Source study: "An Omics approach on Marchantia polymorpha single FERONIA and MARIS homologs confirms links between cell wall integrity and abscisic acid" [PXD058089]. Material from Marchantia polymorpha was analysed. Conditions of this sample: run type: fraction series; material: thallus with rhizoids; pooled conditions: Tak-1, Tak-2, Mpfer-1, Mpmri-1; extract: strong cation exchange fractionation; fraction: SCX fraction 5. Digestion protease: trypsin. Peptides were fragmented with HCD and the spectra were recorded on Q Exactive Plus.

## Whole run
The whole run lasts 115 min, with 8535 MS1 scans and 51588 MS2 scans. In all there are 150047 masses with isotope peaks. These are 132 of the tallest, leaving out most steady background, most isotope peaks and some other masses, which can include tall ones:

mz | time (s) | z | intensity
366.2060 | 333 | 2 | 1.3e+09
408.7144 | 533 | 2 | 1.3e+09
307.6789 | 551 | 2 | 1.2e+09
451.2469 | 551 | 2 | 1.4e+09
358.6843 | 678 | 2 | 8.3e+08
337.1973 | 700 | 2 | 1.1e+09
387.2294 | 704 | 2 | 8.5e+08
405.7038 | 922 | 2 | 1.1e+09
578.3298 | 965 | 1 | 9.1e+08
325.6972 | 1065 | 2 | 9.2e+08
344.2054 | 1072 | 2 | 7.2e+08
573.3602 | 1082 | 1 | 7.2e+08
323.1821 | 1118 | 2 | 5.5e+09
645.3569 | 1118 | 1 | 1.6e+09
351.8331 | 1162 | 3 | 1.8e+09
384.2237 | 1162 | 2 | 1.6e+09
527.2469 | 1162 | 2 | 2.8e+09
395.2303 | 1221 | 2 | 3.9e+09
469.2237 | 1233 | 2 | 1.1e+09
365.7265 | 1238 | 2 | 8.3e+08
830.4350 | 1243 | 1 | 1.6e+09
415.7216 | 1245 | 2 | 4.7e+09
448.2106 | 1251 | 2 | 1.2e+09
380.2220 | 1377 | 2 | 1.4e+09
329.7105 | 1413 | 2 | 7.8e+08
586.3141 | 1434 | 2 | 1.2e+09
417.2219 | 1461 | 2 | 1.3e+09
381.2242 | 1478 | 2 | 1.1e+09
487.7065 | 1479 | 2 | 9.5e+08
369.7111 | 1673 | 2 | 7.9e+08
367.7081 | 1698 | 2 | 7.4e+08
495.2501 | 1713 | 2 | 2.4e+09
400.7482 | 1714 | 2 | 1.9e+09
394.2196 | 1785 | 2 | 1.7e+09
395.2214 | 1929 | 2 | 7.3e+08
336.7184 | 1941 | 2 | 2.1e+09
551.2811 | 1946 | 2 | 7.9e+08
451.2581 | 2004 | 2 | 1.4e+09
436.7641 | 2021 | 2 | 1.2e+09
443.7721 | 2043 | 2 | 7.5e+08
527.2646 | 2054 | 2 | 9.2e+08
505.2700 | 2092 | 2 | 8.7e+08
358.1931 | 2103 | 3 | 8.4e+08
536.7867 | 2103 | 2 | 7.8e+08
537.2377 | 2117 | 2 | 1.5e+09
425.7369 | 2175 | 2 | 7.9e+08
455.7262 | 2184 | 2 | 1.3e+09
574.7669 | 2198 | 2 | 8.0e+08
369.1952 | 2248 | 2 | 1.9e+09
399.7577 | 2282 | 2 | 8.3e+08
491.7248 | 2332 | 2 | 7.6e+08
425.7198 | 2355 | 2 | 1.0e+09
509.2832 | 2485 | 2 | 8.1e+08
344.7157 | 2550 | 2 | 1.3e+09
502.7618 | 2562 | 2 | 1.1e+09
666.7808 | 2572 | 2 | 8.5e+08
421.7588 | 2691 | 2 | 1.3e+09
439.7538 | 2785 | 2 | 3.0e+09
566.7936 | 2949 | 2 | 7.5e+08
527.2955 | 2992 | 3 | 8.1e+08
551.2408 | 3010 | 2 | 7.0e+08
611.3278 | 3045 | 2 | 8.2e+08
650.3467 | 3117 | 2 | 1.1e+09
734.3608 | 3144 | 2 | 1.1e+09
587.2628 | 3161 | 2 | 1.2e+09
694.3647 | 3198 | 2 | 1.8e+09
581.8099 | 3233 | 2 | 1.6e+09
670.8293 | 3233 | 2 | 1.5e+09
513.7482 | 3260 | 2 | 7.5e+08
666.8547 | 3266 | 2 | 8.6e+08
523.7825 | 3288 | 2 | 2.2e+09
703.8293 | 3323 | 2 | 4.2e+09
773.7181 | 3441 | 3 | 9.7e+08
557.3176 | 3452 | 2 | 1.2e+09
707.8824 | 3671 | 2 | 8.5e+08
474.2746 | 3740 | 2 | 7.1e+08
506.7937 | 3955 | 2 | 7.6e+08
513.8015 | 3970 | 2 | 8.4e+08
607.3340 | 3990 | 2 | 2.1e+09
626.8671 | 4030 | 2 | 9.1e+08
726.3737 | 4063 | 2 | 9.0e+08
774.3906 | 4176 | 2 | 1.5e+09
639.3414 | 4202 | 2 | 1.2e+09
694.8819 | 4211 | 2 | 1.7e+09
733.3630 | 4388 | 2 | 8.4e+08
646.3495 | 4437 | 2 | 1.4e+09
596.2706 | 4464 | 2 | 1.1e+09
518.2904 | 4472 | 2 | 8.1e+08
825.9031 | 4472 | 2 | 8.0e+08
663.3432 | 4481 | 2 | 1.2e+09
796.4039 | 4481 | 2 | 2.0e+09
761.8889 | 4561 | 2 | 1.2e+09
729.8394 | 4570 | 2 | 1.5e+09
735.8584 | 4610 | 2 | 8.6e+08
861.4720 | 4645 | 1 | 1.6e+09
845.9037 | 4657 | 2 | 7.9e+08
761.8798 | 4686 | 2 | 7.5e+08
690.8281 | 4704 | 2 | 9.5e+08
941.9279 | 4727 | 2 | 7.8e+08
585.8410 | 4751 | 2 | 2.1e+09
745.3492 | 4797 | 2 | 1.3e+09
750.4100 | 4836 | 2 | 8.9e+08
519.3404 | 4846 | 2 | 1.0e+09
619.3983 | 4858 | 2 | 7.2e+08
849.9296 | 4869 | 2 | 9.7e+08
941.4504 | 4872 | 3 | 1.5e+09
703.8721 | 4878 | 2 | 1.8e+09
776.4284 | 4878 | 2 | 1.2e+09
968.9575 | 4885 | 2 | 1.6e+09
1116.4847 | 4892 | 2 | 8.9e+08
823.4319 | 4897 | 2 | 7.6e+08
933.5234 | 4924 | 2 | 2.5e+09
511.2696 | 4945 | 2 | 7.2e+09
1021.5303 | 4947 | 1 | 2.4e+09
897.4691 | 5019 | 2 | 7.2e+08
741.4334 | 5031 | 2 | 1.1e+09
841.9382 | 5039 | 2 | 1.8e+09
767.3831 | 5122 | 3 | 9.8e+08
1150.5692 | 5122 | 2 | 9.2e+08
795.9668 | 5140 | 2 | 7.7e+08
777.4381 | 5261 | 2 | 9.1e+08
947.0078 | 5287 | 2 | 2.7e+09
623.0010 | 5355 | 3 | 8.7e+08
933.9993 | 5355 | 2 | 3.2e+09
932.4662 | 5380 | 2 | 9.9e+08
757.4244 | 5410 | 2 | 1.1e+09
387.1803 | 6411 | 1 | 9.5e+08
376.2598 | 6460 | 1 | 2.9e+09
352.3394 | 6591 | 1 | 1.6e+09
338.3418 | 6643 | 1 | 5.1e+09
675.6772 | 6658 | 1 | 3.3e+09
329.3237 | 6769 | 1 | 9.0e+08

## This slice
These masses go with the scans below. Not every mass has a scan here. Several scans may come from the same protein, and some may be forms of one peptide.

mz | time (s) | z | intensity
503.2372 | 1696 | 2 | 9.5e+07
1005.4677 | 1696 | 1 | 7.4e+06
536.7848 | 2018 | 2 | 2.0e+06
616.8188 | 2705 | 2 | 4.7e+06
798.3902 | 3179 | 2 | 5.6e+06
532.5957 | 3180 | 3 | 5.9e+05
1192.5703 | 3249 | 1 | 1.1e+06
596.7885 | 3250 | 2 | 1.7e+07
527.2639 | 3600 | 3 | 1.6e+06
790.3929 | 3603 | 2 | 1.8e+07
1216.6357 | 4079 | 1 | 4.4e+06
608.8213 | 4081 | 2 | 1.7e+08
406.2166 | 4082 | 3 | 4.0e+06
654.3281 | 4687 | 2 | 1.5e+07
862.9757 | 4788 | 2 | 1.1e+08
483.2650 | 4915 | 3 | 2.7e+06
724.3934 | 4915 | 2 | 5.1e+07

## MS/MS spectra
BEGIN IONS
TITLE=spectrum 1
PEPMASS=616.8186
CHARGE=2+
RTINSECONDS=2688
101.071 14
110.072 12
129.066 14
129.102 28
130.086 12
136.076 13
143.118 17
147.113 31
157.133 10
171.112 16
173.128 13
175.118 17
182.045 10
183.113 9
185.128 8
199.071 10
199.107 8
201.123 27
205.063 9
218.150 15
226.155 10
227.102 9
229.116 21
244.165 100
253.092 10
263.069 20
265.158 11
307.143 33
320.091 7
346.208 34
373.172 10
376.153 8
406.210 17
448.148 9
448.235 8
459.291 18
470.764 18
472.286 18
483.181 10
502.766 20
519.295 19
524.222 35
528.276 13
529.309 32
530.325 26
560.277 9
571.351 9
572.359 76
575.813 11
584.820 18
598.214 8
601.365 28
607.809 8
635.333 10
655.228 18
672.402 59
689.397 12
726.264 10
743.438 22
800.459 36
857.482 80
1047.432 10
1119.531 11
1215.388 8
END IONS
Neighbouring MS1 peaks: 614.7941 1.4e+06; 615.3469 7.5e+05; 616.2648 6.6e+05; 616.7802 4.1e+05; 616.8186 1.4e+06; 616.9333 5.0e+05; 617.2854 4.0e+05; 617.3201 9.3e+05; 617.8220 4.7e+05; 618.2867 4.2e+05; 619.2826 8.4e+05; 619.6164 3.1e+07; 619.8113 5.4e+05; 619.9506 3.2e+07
Peak identities:
y11	857.482
y8	672.402
y10	800.459
y4	346.208
y1	147.113
y7	601.365
y1-H2O	129.102
a2	201.123
y6	530.325
y9	743.438
b2	229.116
y12++	502.766
y12-CH4SO++	470.764
y5	459.291
prec-CH4SO++	584.820
y2	218.150
y13-CH4SO++	528.276
y1-NH3	130.086
y13++	560.277
b3	376.153
prec-H2O++	607.809
DM[Oxidation]G internal	320.091
Potential peptides:
1. IDM[Oxidation]GGAAAAIGAAK - near certain, 99%

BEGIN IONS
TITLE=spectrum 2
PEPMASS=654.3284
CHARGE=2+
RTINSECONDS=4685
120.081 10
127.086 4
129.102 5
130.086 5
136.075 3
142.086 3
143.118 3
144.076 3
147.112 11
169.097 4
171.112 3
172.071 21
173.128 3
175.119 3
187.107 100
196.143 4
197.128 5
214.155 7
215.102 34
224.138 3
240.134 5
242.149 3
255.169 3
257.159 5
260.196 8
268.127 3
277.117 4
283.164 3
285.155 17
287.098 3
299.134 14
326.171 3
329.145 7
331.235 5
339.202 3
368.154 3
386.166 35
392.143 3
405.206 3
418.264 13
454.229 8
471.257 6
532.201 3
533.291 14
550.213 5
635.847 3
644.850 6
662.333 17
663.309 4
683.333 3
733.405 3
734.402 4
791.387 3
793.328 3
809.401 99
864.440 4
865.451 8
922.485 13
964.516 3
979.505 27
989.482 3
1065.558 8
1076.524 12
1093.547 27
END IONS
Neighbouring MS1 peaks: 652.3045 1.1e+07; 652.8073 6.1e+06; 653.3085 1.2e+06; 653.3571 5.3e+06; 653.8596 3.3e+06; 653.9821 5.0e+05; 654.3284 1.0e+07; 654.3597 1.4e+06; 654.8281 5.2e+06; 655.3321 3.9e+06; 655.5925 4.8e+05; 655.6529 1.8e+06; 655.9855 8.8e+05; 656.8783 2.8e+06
Peak identities:
a2	187.107
y7	809.401
b4	386.166
b2	215.102
y10	1093.547
y9	979.505
NG internal	172.071
y6	662.333
NGI internal	285.155
y5	533.291
y8	922.485
y4	418.264
y10-NH3	1076.524
y1	147.112
Imm-F	120.081
y2	260.196
b3	329.145
y1-H2O	129.102
y3	331.235
y1-NH3	130.086
FE internal	277.117
FED internal	392.143
GI internal	171.112
NG-CO internal	144.076
GI-CO internal	143.118
y7-H2O	791.387
b4-H2O	368.154
y7++	405.206
Potential peptides:
1. DVNGIFEDSALK - near certain, 99%

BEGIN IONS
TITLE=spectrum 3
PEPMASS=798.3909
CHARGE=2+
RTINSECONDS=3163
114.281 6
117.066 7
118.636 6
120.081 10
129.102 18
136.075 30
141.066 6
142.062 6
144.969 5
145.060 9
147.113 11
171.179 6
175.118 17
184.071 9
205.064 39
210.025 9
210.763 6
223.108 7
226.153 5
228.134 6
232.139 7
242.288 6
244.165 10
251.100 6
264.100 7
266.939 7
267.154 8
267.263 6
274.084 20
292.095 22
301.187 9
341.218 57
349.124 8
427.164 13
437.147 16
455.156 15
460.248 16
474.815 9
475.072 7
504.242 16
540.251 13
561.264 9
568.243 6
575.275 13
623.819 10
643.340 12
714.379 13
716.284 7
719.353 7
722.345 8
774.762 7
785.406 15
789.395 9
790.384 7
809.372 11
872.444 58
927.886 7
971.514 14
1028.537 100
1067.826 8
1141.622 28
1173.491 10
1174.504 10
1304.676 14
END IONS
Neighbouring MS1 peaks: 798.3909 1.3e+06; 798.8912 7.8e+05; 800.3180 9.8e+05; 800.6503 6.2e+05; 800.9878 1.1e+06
Peak identities:
y11	1028.537
y9	872.444
y3	341.218
b2	205.064
Imm-Y	136.075
y12	1141.622
b3	292.095
b3-H2O	274.084
y1-H2O	129.102
b4-H2O	437.147
b5-CH4SO	504.242
y8	785.406
b4	455.156
y10	971.514
y13	1304.676
y7	714.379
a4	427.164
a5	540.251
y6	643.340
y1	147.113
y2	244.165
b6-CH4SO	561.264
GS internal	145.060
GS-CO internal	117.066
SY-CO internal	223.108
a3	264.100
SY internal	251.100
b5	568.243
b2-CH4SO	141.066
y2-H2O	226.153
Potential peptides:
1. M[Oxidation]GSYLGVSAASTNPPK - near certain, 99%

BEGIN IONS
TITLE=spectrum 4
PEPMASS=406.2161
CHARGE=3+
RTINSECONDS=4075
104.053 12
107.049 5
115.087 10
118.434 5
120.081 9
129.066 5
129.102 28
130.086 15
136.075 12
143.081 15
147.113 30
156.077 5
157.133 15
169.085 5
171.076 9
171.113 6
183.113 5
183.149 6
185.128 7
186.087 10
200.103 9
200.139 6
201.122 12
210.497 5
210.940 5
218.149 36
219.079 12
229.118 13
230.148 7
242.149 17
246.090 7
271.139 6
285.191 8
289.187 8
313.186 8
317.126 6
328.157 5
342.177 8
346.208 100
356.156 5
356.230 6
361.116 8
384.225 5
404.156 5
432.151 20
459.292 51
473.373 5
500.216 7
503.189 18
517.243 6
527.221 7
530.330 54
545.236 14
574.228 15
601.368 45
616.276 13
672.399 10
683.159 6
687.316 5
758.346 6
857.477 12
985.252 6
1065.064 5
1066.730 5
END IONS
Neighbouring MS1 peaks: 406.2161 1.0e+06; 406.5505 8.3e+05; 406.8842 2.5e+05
Against scan 1, this peptide measures about 16.00 Da lighter. The peaks in common include scan 1's y1, y2, y4, y5, y6, y7, y8 and y11.
Peak identities:
y4	346.208
y6	530.330
y5	459.292
y7	601.368
y2	218.149
y1	147.113
y1-H2O	129.102
AIG internal	242.149
AA internal	143.081
y1-NH3	130.086
AI-CO internal	157.133
b6	545.236
b7	616.276
b2	229.118
Imm-M	104.053
a2	201.122
y11	857.477
GGA internal	186.087
y8	672.399
AA-CO internal	115.087
GAA internal	200.103
DMGG internal	361.116
y3	289.187
AAIG internal	313.186
y5++	230.148
AI internal	185.128
MGG internal	246.090
b6-H2O	527.221
GAAA internal	271.139
IG internal	171.113
a6	517.243
b9	758.346
MGGA internal	317.126
y2-H2O	200.139
b8	687.316
GA internal	129.066
Potential peptides:
1. IDMGGAAAAIGAAK - near certain, 99%

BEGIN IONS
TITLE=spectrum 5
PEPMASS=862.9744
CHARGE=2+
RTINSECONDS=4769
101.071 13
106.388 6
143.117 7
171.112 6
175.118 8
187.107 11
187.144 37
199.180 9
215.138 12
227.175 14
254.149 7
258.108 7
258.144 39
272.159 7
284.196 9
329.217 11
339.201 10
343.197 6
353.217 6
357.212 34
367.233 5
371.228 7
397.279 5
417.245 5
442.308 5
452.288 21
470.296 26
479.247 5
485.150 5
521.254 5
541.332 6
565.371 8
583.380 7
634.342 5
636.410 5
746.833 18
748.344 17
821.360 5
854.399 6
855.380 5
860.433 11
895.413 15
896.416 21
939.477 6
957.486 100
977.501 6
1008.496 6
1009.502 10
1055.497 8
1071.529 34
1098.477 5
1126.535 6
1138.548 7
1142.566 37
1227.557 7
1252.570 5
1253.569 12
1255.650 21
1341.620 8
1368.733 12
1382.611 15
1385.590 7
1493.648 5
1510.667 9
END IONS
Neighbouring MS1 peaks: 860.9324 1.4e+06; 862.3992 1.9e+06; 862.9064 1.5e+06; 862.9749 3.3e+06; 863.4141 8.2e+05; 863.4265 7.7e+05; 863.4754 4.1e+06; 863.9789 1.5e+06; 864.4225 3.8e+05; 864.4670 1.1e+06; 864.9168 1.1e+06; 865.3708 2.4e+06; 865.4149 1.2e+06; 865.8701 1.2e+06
Peak identities:
y9	957.486
b3	258.144
y11	1142.566
b4	357.212
y10	1071.529
b5	470.296
b5-H2O	452.288
y12	1255.650
LI internal	227.175
y13	1368.733
y8	860.433
b2	187.107
a4	329.217
b4-H2O	339.201
AVL internal	284.196
LI-CO internal	199.180
b6-H2O	565.371
b6	583.380
VA-CO internal	143.117
VA internal	171.112
y9-H2O	939.477
AVLI internal	397.279
y6	634.342
y9++	479.247
b7-H2O	636.410
y5	521.254
Potential peptides:
1. SVAVLIANPPELSSEAK - near certain, 99%
Apparently also in the isolation window: TIQEDELFSEDELR, 2+, precursor 862.40. Ions: y1 175.118, b2 215.138, b3 343.197, y3 417.245, y6 748.344, y7 895.413, y8 1008.496, y10 1252.570

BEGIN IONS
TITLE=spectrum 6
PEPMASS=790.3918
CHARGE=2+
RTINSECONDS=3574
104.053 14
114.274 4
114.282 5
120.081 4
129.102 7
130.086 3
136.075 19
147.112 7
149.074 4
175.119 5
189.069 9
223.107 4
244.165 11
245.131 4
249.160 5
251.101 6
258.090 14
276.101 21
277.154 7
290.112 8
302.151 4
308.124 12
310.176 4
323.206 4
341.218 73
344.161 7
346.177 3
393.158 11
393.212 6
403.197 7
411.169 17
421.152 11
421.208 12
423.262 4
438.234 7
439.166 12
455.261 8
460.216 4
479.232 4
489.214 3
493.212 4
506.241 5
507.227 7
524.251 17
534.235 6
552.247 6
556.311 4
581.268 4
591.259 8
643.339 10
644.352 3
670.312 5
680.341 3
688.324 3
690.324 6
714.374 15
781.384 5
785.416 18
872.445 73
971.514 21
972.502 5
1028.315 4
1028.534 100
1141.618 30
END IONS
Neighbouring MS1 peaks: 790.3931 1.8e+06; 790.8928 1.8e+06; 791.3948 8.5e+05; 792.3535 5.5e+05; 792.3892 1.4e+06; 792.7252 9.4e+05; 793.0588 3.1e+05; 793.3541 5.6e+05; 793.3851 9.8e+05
Relative to scan 3, this peptide measures about 16.00 Da lighter. Recurring here: that scan's y3, y6, y7, y8, y9, y10, y11 and y12. Shifted by that mass: that scan's b2 to 189.069, b3 to 276.101, b4 to 439.166, b5 to 552.247.
Peak identities:
y11	1028.534
y9	872.445
y3	341.218
y12	1141.618
b3	276.101
y10	971.514
Imm-Y	136.075
y8	785.416
a4	411.169
a5	524.251
y7	714.374
Imm-M	104.053
b3-H2O	258.090
GSY internal	308.124
GSYL internal	421.208
b4	439.166
y2	244.165
b4-H2O	421.152
y6	643.339
b2	189.069
y4	455.261
b6-H2O	591.259
GSY-H2O internal	290.112
y1	147.112
y4-NH3	438.234
YL internal	277.154
y1-H2O	129.102
y8++	393.212
SY internal	251.101
b7-H2O	690.324
b5-H2O	534.235
b5	552.247
prec-H2O++	781.384
YL-CO internal	249.160
SY-CO internal	223.107
y5	556.311
y3-H2O	323.206
y1-NH3	130.086
Potential peptides:
1. MGSYLGVSAASTNPPK - near certain, 99%

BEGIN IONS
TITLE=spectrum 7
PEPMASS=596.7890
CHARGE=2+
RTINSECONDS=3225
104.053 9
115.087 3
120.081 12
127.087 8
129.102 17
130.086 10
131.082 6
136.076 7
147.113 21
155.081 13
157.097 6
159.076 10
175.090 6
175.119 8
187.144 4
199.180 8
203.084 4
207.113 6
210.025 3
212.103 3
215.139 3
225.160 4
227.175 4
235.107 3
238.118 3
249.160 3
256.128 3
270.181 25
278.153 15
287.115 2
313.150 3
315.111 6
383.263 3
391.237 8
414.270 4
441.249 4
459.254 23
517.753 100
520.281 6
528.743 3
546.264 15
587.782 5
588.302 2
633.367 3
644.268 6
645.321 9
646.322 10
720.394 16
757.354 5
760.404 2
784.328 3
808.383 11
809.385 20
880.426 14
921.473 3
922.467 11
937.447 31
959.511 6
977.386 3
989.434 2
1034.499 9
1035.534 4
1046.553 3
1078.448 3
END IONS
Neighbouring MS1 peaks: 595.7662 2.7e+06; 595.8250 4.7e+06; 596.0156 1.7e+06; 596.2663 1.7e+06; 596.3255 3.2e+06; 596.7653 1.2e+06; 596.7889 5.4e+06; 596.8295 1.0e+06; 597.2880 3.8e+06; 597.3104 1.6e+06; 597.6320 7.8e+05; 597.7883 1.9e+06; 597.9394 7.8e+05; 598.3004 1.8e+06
Peak identities:
y9++	517.753
y8	937.447
y1	147.113
y1-H2O	129.102
y6	720.394
y2	278.153
y10++	546.264
y7	880.426
GP internal	155.081
y1-NH3	130.086
b2	159.076
Imm-M	104.053
y9	1034.499
y3	391.237
GP-CO internal	127.087
PGC[Carbamidomethyl]SIE internal	644.268
PGC[Carbamidomethyl] internal	315.111
a2	131.082
y4	520.281
prec-H2O++	587.782
b4	313.150
y5	633.367
b3	256.128
b8-H2O	784.328
GPG internal	212.103
b3-H2O	238.118
Potential peptides:
1. TGPGC[Carbamidomethyl]SIEIMK - near certain, 99%
Apparently also in the isolation window: GVILYGEPGTGK, 2+, precursor 595.82. Ions: b2 157.097, b3 270.181, b4 383.263, y5 459.254, y6 588.302, y7 645.321, y8 808.383

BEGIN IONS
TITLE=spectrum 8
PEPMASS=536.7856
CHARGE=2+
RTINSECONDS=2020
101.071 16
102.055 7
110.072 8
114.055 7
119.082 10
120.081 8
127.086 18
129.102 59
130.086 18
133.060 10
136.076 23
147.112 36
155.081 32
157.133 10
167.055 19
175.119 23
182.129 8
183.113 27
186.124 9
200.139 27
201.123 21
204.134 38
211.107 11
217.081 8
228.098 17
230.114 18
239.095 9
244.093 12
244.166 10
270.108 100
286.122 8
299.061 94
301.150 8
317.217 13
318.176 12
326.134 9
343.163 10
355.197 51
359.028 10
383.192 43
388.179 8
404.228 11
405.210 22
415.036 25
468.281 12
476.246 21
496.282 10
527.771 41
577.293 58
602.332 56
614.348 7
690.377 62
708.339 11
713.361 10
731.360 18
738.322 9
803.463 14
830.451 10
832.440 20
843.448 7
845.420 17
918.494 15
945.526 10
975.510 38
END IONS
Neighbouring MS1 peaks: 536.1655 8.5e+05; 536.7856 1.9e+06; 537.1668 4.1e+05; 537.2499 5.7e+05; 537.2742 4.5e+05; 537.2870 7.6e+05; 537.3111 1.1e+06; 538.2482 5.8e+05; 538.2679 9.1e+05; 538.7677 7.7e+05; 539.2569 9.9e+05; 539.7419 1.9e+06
Peak identities:
b3	270.108
y7	690.377
y1-H2O	129.102
y6	577.293
a4	355.197
b4	383.192
y10	975.510
y2	204.134
y1	147.112
b2	155.081
y4	405.210
y5	476.246
y5-NH3++	230.114
a2	127.086
y1-NH3	130.086
y9	918.494
y8	803.463
y3	318.176
y2-H2O	186.124
y4-NH3	388.179
y3-NH3	301.150
Potential peptides:
1. PGDILTASNGK - near certain, 99%

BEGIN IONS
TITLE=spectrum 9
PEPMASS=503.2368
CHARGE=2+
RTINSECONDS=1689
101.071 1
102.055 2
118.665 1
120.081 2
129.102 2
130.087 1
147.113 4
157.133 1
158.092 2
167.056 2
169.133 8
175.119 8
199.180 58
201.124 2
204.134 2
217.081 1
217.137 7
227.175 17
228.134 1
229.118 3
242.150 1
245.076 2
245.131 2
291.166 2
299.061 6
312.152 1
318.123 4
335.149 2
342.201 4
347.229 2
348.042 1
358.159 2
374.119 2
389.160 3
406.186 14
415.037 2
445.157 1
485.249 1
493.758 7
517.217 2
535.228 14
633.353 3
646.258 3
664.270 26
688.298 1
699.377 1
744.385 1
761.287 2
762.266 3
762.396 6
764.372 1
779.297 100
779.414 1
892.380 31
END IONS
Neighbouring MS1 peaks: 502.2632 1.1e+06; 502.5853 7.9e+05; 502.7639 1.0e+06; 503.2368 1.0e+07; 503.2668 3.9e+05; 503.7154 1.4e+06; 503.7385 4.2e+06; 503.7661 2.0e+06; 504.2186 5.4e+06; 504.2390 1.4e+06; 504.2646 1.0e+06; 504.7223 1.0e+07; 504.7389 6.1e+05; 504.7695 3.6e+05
Peak identities:
y6	779.297
a2	199.180
y7	892.380
y5	664.270
b2	227.175
y3	406.186
y4	535.228
y1	175.119
b3	342.201
y2-NH3	318.123
y6-NH3	762.266
y5-H2O	646.258
LD internal	229.118
y3-NH3	389.160
LD-CO internal	201.124
DEE internal	374.119
DE internal	245.076
y2	335.149
Imm-E	102.055
y4-H2O	517.217
y1-NH3	158.092
LDE internal	358.159
y6-H2O	761.287
DEEA internal	445.157
DE-CO internal	217.081
Potential peptides:
1. ILDEEAC[Carbamidomethyl]R - near certain, 99%

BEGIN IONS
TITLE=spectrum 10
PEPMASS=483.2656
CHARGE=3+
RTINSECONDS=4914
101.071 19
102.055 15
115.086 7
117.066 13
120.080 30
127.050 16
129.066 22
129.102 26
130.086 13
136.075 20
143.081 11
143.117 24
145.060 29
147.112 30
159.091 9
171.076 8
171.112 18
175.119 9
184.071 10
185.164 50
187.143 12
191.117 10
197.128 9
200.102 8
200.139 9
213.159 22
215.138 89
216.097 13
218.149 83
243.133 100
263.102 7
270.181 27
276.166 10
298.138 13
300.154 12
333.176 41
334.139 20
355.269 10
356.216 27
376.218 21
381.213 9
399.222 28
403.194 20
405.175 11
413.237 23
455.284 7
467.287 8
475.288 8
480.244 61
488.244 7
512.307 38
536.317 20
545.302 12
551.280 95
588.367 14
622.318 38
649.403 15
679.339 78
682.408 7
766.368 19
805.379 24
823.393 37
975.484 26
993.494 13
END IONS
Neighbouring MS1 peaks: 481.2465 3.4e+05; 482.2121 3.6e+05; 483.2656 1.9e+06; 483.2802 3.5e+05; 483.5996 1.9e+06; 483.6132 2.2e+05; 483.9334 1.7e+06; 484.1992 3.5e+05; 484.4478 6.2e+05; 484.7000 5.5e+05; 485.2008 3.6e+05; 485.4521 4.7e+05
Peak identities:
b2	243.133
y5	551.280
a2	215.138
y2	218.149
y7	679.339
y4	480.244
IV-CO internal	185.164
y3	333.176
b5	512.307
y6	622.318
y9	823.393
y1	147.112
Imm-F	120.080
GS internal	145.060
EIVG internal	399.222
IVG internal	270.181
b3	356.216
y11-H2O	975.484
y1-H2O	129.102
y9-H2O	805.379
GL-CO internal	143.117
IV internal	213.159
GA internal	129.066
AFD internal	334.139
y9-H2O++	403.194
y8	766.368
GA-CO internal	101.071
GL internal	171.112
GS-H2O internal	127.050
Imm-E	102.055
y11	993.494
GS-CO internal	117.066
y1-NH3	130.086
SGA internal	216.097
AA internal	143.081
AAFD internal	405.175
y2-H2O	200.139
GAA internal	200.102
AA-CO internal	115.086
y11-H2O++	488.244
b4	455.284
b7	682.408
FD internal	263.102
Potential peptides:
1. LEIVGLGSGAAFDAK - near certain, 99%

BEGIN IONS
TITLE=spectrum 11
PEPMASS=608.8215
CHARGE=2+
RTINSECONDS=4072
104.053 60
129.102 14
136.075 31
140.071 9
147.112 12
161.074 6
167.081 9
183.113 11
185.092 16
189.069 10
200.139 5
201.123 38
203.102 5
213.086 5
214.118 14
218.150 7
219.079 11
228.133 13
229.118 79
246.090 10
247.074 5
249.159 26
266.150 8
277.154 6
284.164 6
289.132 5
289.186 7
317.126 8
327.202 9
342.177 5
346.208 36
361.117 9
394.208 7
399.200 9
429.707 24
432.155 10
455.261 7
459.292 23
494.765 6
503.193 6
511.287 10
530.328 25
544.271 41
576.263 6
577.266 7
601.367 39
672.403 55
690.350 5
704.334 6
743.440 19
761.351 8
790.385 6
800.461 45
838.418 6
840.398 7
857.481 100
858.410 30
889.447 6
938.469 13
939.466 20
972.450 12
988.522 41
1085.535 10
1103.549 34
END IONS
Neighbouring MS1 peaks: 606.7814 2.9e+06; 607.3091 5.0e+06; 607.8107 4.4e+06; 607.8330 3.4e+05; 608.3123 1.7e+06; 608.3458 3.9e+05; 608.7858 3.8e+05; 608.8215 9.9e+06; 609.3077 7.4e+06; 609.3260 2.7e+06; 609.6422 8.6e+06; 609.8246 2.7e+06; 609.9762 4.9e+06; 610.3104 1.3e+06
The same neutral mass as scan 4, at another charge and at about the same time. The peaks in common include that scan's y2, y3, y4, y5, y6, y7, y8 and y11.
Peak identities:
y11	857.481
b2	229.118
Imm-M	104.053
y8	672.403
y10	800.461
y12	988.522
y7	601.367
a2	201.123
y4	346.208
y13	1103.549
y6	530.328
y5	459.292
y9	743.440
AAA internal	214.118
y1-H2O	129.102
y1	147.112
DM-CO internal	219.079
y13-H2O	1085.535
MGG internal	246.090
MG internal	189.069
DMGG internal	361.117
AAAI internal	327.202
MGGA internal	317.126
y3	289.186
y2	218.150
y12++	494.765
MG-CO internal	161.074
DM internal	247.074
y2-H2O	200.139
Potential peptides:
1. IDMGGAAAAIGAAK - near certain, 99%
Apparently also in the isolation window: ETPSVAGVINPGSEGFHK, 3+, precursor 609.31. Ions: y6 704.334, y7 761.351, y8 858.410, y9 972.450

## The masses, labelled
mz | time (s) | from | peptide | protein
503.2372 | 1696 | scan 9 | ILDEEAC[Carbamidomethyl]R | Cytosol aminopeptidase domain-containing protein (A0A176WSD8)
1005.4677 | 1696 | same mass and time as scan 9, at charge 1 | ILDEEAC[Carbamidomethyl]R | Cytosol aminopeptidase domain-containing protein (A0A176WSD8)
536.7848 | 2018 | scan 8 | PGDILTASNGK | Cytosol aminopeptidase domain-containing protein (A0A176WSD8)
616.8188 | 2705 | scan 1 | IDM[Oxidation]GGAAAAIGAAK | Cytosol aminopeptidase domain-containing protein (A0A176WSD8)
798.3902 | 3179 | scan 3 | M[Oxidation]GSYLGVSAASTNPPK | Cytosol aminopeptidase domain-containing protein (A0A176WSD8)
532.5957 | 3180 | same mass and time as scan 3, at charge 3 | M[Oxidation]GSYLGVSAASTNPPK | Cytosol aminopeptidase domain-containing protein (A0A176WSD8)
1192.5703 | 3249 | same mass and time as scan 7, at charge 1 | TGPGC[Carbamidomethyl]SIEIMK | Cytosol aminopeptidase domain-containing protein (A0A176WSD8)
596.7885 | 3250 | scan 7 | TGPGC[Carbamidomethyl]SIEIMK | Cytosol aminopeptidase domain-containing protein (A0A176WSD8)
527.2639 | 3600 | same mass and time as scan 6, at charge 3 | MGSYLGVSAASTNPPK | Cytosol aminopeptidase domain-containing protein (A0A176WSD8)
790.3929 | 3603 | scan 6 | MGSYLGVSAASTNPPK | Cytosol aminopeptidase domain-containing protein (A0A176WSD8)
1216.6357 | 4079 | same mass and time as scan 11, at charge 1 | IDMGGAAAAIGAAK | Cytosol aminopeptidase domain-containing protein (A0A176WSD8)
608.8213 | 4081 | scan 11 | IDMGGAAAAIGAAK | Cytosol aminopeptidase domain-containing protein (A0A176WSD8)
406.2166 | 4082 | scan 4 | IDMGGAAAAIGAAK | Cytosol aminopeptidase domain-containing protein (A0A176WSD8)
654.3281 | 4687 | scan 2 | DVNGIFEDSALK | Cytosol aminopeptidase domain-containing protein (A0A176WSD8)
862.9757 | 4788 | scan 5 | SVAVLIANPPELSSEAK | Cytosol aminopeptidase domain-containing protein (A0A176WSD8)
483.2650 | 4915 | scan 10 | LEIVGLGSGAAFDAK | Cytosol aminopeptidase domain-containing protein (A0A176WSD8)
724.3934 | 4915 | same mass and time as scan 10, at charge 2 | LEIVGLGSGAAFDAK | Cytosol aminopeptidase domain-containing protein (A0A176WSD8)

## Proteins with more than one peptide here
- Scans 1, 2, 3, 4, 5, 6, 7, 8, 9, 10 and 11: 8 peptides of Cytosol aminopeptidase domain-containing protein (AXG93_1154s2100, A0A176WSD8). These scans cover residues 348-359, 432-448, 481-495, 544-551, 555-570, 605-629 and 659-669 of its 824 residues.